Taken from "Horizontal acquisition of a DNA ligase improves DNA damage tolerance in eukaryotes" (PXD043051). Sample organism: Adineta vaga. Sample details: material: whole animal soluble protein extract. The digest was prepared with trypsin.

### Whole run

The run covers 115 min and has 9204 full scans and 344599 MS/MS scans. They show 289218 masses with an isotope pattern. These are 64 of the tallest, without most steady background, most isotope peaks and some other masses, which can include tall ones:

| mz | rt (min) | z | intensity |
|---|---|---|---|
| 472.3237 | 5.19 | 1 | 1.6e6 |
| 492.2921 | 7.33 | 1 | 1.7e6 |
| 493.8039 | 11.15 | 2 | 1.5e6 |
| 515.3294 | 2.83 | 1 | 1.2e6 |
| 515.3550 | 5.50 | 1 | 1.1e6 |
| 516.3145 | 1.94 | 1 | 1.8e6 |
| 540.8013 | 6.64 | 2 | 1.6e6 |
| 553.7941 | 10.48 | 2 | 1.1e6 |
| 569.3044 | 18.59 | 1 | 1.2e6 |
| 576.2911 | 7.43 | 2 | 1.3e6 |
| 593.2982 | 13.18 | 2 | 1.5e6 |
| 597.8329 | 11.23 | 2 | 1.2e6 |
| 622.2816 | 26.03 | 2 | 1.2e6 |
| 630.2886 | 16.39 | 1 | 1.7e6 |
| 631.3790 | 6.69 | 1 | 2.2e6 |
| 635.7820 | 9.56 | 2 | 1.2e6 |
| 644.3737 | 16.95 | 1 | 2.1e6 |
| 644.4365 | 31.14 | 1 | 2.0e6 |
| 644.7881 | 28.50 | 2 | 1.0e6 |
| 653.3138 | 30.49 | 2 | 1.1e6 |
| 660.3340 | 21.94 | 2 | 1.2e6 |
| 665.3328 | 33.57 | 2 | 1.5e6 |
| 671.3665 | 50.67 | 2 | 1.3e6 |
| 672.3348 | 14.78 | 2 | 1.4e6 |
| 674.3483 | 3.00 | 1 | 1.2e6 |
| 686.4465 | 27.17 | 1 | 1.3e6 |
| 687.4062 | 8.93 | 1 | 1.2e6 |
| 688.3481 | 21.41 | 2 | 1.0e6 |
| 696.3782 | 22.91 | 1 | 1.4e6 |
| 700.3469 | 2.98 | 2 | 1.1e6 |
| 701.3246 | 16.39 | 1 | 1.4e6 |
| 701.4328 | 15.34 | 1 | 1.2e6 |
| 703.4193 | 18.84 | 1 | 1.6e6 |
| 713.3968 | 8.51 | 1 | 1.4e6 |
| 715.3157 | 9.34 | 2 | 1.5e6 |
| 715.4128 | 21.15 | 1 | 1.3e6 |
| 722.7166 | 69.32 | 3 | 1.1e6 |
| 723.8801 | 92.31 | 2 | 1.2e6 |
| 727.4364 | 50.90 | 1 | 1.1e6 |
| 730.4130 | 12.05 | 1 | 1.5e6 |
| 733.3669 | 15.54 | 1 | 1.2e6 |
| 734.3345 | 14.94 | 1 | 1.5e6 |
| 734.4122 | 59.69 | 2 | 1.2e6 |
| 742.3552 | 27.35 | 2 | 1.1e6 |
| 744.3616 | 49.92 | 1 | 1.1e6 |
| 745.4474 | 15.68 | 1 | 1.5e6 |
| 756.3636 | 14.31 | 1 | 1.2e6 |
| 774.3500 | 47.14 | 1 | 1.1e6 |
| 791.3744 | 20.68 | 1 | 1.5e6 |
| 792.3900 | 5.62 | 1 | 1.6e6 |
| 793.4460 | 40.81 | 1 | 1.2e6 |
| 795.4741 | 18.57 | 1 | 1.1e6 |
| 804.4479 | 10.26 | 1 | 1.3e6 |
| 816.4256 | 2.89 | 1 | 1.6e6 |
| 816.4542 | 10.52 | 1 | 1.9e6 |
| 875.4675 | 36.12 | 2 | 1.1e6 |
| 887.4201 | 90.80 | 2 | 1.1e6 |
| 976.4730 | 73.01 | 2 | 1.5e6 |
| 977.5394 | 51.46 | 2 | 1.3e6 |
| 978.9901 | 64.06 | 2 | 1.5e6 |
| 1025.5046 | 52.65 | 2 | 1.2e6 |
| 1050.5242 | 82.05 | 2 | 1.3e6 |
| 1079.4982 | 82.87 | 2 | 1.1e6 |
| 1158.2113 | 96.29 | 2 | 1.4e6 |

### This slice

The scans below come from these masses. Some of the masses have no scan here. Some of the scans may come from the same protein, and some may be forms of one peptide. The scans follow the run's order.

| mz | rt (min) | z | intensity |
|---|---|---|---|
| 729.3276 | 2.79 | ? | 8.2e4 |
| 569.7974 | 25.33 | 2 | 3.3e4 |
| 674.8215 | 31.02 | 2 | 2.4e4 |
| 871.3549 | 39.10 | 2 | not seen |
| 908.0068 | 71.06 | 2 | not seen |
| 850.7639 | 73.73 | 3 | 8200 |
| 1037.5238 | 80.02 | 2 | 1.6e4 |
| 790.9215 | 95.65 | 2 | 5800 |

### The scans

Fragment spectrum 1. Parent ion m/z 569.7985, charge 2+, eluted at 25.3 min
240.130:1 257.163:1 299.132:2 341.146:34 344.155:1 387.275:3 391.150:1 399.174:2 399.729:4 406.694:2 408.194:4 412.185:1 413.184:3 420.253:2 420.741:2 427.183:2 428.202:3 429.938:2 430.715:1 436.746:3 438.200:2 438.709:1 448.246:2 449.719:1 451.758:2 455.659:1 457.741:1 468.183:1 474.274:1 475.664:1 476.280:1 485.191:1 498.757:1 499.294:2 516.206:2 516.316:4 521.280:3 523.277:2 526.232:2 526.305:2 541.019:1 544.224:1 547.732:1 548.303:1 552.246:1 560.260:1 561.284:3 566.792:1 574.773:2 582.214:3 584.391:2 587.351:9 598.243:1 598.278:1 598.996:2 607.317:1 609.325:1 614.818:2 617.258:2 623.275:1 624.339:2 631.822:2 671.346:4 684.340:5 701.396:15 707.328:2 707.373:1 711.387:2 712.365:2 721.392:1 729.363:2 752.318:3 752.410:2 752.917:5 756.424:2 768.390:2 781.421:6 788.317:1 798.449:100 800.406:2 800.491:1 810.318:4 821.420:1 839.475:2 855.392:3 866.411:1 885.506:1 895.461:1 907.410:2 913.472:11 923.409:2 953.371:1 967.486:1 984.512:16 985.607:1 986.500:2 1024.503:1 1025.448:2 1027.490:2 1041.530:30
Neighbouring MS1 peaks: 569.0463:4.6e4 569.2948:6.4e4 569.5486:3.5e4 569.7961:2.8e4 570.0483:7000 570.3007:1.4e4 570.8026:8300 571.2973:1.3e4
Annotated peaks:
- 387.275: y3
- 516.316: y4
- 587.351: y5
- 701.396: y6
- 798.449: y7
- 399.729: y7++
- 913.472: y8
- 984.512: y9
- 1041.530: y10
- 521.280: y10++
- 341.146: b4
- 438.200: b5
- 552.246: b6
- 623.275: b7
- 752.318: b8
- 257.163: y2-NH3
- 499.294: y4-NH3
- 781.421: y7-NH3
- 895.461: y8-H2O
- 967.486: y9-NH3
- 1024.503: y10-NH3
- 561.284: prec-NH3++
- 412.185: int PNAE
- 624.339: int PNAELV
Best match: PGADPNAELVR
ID confidence: almost certain, 99%

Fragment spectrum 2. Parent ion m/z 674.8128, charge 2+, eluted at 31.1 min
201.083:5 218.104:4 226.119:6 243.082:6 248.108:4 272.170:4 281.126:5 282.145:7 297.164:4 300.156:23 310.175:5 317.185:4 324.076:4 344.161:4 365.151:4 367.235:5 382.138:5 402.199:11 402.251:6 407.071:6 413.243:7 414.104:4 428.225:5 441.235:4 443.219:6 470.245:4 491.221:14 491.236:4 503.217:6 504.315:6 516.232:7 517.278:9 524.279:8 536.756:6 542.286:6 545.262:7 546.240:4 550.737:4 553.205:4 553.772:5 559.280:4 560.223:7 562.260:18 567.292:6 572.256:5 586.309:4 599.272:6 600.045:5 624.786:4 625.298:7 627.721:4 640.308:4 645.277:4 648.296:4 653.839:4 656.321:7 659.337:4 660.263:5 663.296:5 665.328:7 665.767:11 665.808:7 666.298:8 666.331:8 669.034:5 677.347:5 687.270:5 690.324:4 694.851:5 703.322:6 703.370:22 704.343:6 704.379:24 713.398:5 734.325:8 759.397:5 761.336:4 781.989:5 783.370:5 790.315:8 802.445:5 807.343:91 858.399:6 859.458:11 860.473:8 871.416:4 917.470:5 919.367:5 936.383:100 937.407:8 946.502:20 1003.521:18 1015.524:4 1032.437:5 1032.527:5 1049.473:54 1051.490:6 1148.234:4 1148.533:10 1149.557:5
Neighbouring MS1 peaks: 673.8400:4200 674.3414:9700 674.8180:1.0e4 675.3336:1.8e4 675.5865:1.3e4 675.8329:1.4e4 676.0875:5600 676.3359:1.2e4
Annotated peaks:
- 491.221: y4
- 562.260: y5
- 807.343: y7
- 936.383: y8
- 1049.473: y9
- 1148.533: y10
- 300.156: b3
- 413.243: b4
- 542.286: b5
- 858.399: b8
- 790.315: y7-NH3
- 919.367: y8-NH3
- 1032.437: y9-NH3
- 516.232: y9-H2O++
- 282.145: b3-H2O
- 524.279: b5-H2O
- 665.808: prec-H2O++
- 666.298: prec-NH3++
Best match: EAVLEMNASNDR
ID confidence: almost certain, 99%

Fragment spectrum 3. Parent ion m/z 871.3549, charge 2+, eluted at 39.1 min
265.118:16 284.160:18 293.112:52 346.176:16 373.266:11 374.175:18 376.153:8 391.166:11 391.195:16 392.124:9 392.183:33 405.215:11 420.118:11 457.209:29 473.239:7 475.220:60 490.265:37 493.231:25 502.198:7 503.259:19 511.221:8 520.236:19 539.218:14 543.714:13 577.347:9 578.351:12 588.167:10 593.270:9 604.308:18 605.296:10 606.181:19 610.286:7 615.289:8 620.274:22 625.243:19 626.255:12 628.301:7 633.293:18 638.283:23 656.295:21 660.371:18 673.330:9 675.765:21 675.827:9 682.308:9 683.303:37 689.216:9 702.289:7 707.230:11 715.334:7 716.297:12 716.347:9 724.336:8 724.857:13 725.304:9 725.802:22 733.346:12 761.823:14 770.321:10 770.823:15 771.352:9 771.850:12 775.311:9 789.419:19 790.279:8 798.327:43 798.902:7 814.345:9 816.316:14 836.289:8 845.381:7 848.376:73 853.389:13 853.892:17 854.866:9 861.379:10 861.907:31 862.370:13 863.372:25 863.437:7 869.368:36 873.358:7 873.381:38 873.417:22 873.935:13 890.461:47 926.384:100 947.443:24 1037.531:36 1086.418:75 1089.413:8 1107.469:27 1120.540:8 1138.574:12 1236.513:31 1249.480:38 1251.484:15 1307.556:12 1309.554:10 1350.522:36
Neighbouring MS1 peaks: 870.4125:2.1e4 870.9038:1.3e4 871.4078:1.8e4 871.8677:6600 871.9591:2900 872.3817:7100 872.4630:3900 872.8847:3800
Annotated peaks:
- 391.195: y3
- 520.236: y4
- 683.303: y5
- 798.327: y6
- 869.368: y7
- 926.384: y8
- 1086.418: y9
- 543.714: y9++
- 1249.480: y10
- 625.243: y10++
- 1350.522: y11
- 675.765: y11++
- 725.304: y12++
- 293.112: b2
- 392.183: b3
- 493.231: b4
- 656.295: b5
- 816.316: b6
- 873.358: b7
- 716.297: y12-H2O++
- 374.175: b3-H2O
- 475.220: b4-H2O
- 638.283: b5-H2O
- 265.118: a2
- 628.301: a5
Best match: EYVTYC[+57.0215]GADYETDR
ID confidence: almost certain, 99%

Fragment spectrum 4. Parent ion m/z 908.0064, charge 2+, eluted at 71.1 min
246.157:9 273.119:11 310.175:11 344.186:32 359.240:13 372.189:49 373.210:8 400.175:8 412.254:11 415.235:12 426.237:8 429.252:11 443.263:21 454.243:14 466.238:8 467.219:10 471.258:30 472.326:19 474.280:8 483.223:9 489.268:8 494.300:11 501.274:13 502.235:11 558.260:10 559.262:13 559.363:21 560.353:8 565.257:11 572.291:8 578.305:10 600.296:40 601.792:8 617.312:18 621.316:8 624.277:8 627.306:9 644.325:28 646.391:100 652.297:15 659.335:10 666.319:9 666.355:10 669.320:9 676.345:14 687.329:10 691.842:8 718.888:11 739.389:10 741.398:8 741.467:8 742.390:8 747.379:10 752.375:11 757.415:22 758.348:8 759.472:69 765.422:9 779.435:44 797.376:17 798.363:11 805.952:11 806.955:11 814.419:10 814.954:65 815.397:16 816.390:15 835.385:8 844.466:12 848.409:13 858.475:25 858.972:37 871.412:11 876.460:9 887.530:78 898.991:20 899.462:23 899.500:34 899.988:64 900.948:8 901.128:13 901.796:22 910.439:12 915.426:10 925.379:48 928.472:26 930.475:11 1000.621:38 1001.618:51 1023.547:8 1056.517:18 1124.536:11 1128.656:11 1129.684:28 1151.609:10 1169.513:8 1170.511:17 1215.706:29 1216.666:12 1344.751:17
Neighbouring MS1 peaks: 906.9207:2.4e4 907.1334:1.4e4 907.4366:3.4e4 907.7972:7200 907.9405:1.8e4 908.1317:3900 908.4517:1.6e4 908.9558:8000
Annotated peaks:
- 246.157: y2
- 359.240: y3
- 472.326: y4
- 559.363: y5
- 646.391: y6
- 759.472: y7
- 887.530: y8
- 1000.621: y9
- 1128.656: y10
- 1215.706: y11
- 1344.751: y12
- 814.954: y15++
- 858.475: y16++
- 372.189: b4
- 471.258: b5
- 600.296: b6
- 687.329: b7
- 815.397: b8
- 928.472: b9
- 1056.517: b10
- 741.467: y7-H2O
- 805.952: y15-H2O++
- 669.320: b7-H2O
- 797.376: b8-H2O
- 798.363: b8-NH3
- 1151.609: b11-H2O
- 443.263: a5
- 659.335: a7
- 898.991: prec-H2O++
- 899.500: prec-NH3++
- 273.119: int SQG
- 858.972: y16++ isotope
Best match: VSQGVESQLQLSSLLAR
ID confidence: almost certain, 99%

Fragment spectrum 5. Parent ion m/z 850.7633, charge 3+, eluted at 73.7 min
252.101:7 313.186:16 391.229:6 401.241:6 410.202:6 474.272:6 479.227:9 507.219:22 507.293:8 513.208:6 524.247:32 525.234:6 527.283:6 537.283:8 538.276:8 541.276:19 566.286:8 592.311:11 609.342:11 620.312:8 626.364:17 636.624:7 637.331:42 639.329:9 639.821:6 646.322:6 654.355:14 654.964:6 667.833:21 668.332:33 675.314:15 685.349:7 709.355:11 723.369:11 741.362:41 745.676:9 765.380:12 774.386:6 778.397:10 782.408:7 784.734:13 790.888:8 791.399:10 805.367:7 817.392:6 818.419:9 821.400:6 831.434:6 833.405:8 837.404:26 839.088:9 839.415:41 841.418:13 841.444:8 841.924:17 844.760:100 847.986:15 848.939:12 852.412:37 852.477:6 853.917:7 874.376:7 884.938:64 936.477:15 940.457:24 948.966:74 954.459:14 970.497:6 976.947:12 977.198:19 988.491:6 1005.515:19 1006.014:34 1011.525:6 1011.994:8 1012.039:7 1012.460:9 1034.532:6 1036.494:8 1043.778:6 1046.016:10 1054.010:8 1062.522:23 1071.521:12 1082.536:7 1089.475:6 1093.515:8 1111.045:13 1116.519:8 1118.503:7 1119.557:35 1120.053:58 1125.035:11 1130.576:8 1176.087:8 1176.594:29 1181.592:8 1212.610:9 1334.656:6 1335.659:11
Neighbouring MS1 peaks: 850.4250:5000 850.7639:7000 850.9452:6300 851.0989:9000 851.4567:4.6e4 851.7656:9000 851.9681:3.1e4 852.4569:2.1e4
Annotated peaks:
- 507.293: y4
- 723.369: y6
- 837.404: y7
- 936.477: y8
- 537.283: y9++
- 1130.576: y10
- 639.329: y11++
- 1334.656: y12
- 667.833: y12++
- 741.362: y13++
- 790.888: y14++
- 841.418: y15++
- 884.938: y16++
- 948.966: y17++
- 1005.515: y18++
- 1062.522: y19++
- 1119.557: y20++
- 1176.087: y21++
- 313.186: b3
- 541.276: b5
- 654.355: b6
- 782.408: b7
- 970.497: b9
- 940.457: y17-NH3++
- 1054.010: y19-NH3++
- 1111.045: y20-NH3++
- 410.202: b4-NH3
- 524.247: b5-NH3
- 637.331: b6-NH3
- 765.380: b7-NH3
- 852.412: b8-NH3
- 848.939: b16-NH3++
- 1120.053: b21-H2O++
- 626.364: a6
- 844.760: prec-H2O+++
- 668.332: y12++ isotope
- 841.924: y15++ isotope
- 1006.014: y18++ isotope
Best match: QAINNLQSTVFGFGHVNSENVFK
ID confidence: almost certain, 99%

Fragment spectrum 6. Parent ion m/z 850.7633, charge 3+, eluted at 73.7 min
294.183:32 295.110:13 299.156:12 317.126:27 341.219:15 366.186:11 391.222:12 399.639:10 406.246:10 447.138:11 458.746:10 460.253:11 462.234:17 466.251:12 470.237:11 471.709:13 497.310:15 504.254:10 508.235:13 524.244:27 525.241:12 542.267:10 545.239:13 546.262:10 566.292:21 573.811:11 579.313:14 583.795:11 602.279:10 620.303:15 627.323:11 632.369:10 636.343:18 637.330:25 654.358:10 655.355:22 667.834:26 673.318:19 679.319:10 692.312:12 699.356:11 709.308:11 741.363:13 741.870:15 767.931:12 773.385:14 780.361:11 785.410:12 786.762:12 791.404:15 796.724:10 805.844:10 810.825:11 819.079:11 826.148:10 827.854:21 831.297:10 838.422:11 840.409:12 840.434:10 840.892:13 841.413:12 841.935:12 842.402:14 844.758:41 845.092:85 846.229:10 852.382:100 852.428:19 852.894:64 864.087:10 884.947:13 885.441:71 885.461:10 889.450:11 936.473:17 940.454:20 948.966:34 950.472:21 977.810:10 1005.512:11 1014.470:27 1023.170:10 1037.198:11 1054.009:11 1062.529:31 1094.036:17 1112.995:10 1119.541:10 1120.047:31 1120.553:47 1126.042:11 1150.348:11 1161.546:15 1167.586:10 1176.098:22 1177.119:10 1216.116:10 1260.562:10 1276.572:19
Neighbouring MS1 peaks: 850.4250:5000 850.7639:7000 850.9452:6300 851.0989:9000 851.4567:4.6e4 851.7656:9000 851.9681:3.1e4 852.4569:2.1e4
Same precursor as scan 5 and at about the same time. The peaks in common include scan 5's y13++, y15++, y16++, y17++, y18++, y19++, y20++ and y21++.
Annotated peaks:
- 294.183: y2
- 636.343: y5
- 936.473: y8
- 667.834: y12++
- 741.363: y13++
- 841.413: y15++
- 884.947: y16++
- 948.966: y17++
- 1005.512: y18++
- 1062.529: y19++
- 1119.541: y20++
- 1176.098: y21++
- 654.358: b6
- 940.454: y17-NH3++
- 1054.009: y19-NH3++
- 1167.586: y21-NH3++
- 524.244: b5-NH3
- 637.330: b6-NH3
- 852.428: b8-NH3
- 1120.047: b21-H2O++
- 1120.553: b21-NH3++
- 844.758: prec-H2O+++
- 845.092: prec-NH3+++
- 470.237: int NNLQ
- 741.870: y13++ isotope
Best match: QAINNLQSTVFGFGHVNSENVFK
ID confidence: almost certain, 99%

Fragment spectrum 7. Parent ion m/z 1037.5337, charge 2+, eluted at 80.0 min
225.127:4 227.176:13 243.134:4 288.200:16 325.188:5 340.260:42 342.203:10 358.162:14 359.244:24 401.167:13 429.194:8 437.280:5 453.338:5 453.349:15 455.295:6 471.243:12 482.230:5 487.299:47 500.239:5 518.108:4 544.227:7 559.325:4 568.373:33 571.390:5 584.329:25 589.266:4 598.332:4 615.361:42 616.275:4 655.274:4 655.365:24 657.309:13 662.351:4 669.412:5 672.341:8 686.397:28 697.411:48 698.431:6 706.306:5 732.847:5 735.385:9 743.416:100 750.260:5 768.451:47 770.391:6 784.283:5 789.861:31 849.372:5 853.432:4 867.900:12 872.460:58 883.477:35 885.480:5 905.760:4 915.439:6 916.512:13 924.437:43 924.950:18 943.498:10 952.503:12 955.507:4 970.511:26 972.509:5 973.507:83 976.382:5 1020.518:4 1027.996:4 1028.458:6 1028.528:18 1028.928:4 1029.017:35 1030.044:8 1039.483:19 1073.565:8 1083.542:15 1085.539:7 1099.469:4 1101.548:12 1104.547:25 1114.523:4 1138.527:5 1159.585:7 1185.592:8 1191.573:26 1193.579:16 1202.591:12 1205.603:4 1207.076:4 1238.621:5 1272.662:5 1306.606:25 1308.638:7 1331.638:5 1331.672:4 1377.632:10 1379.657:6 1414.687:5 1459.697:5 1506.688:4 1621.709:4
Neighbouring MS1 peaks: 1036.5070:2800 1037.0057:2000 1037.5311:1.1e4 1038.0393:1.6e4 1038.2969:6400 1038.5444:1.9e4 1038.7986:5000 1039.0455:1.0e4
Annotated peaks:
- 288.200: y2
- 359.244: y3
- 487.299: y4
- 615.361: y5
- 686.397: y6
- 743.416: y7
- 872.460: y8
- 973.507: y9
- 1104.547: y10
- 1191.573: y11
- 1306.606: y12
- 1377.632: y13
- 1506.688: y14
- 1621.709: y15
- 867.900: y16++
- 924.437: y17++
- 227.176: b2
- 340.260: b3
- 453.349: b4
- 568.373: b5
- 697.411: b6
- 768.451: b7
- 883.477: b8
- 970.511: b9
- 1101.548: b10
- 1202.591: b11
- 1331.638: b12
- 1459.697: b14
- 598.332: y5-NH3
- 955.507: y9-H2O
- 915.439: y17-H2O++
- 952.503: b9-H2O
- 1083.542: b10-H2O
- 1028.528: prec-H2O++
- 1029.017: prec-NH3++
- 342.203: int ILD
- 358.162: int LDE
- 471.243: int ILDE
Best match: IIILDEADSMTEGAQQALR
ID confidence: almost certain, 99%

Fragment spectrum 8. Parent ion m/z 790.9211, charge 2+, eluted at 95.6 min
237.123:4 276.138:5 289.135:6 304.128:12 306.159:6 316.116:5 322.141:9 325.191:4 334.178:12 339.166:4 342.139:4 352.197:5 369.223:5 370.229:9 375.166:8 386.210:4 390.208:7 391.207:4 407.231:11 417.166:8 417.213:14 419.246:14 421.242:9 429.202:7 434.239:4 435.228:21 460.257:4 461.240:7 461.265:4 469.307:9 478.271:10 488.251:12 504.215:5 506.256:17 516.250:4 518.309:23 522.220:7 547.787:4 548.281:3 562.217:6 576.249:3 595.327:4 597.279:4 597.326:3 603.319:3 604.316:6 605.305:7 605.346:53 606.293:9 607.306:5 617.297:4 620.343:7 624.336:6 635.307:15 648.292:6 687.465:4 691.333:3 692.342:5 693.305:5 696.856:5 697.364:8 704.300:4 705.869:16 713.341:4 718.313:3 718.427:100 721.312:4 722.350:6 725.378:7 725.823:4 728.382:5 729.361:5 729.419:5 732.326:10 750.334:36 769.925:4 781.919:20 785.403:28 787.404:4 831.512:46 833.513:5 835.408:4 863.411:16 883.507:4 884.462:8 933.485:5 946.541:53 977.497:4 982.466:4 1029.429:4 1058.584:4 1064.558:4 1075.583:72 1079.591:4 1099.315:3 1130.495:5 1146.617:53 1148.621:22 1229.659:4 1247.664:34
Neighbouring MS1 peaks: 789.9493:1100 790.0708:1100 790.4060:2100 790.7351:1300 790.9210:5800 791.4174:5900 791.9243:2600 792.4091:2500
Annotated peaks:
- 306.159: y2
- 419.246: y3
- 518.309: y4
- 605.346: y5
- 718.427: y6
- 831.512: y7
- 946.541: y8
- 1075.583: y9
- 1146.617: y10
- 1247.664: y11
- 624.336: y11++
- 705.869: y12++
- 334.178: b3
- 435.228: b4
- 506.256: b5
- 635.307: b6
- 750.334: b7
- 863.411: b8
- 289.135: y2-NH3
- 1229.659: y11-H2O
- 696.856: y12-H2O++
- 697.364: y12-NH3++
- 725.378: y13-H2O++
- 417.213: b4-H2O
- 488.251: b5-H2O
- 617.297: b6-H2O
- 732.326: b7-H2O
- 407.231: a4
- 607.306: a6
- 781.919: prec-H2O++
- 304.128: int GYT-H2O
- 316.116: int AED
- 322.141: int GYT
Best match: LGYTAEDILSVIMR
ID confidence: almost certain, 99%

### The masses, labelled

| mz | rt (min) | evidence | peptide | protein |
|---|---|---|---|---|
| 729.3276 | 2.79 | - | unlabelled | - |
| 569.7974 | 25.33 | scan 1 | PGADPNAELVR | SH2 domain-containing protein (A0A813YTR5) |
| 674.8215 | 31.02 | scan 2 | EAVLEMNASNDR | Replication factor C subunit 2 (A0A814V1V0) |
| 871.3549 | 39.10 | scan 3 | EYVTYC[+57.0215]GADYETDR | SH2 domain-containing protein (A0A813YTR5) |
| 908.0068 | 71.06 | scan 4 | VSQGVESQLQLSSLLAR | Replication factor C subunit 2 (A0A814V1V0) |
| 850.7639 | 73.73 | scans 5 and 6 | QAINNLQSTVFGFGHVNSENVFK | Replication factor C subunit 2 (A0A814V1V0) |
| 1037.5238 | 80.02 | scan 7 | IIILDEADSMTEGAQQALR | Replication factor C subunit 2 (A0A814V1V0) |
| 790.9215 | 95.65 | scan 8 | LGYTAEDILSVIMR | Replication factor C subunit 2 (A0A814V1V0) |

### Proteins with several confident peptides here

- Scans 1 and 3: 2 peptides of SH2 domain-containing protein (EDS130_LOCUS9217, A0A813YTR5, Adineta ricciae). These scans cover residues 796-806 and 951-964 of its 1030 residues.
- Scans 2, 4, 5, 6, 7 and 8: 5 peptides of Replication factor C subunit 2 (JYZ213_LOCUS25888, A0A814V1V0, Adineta steineri). These scans cover residues 109-120, 146-164, 240-262, 297-310 and 336-352 of its 362 residues.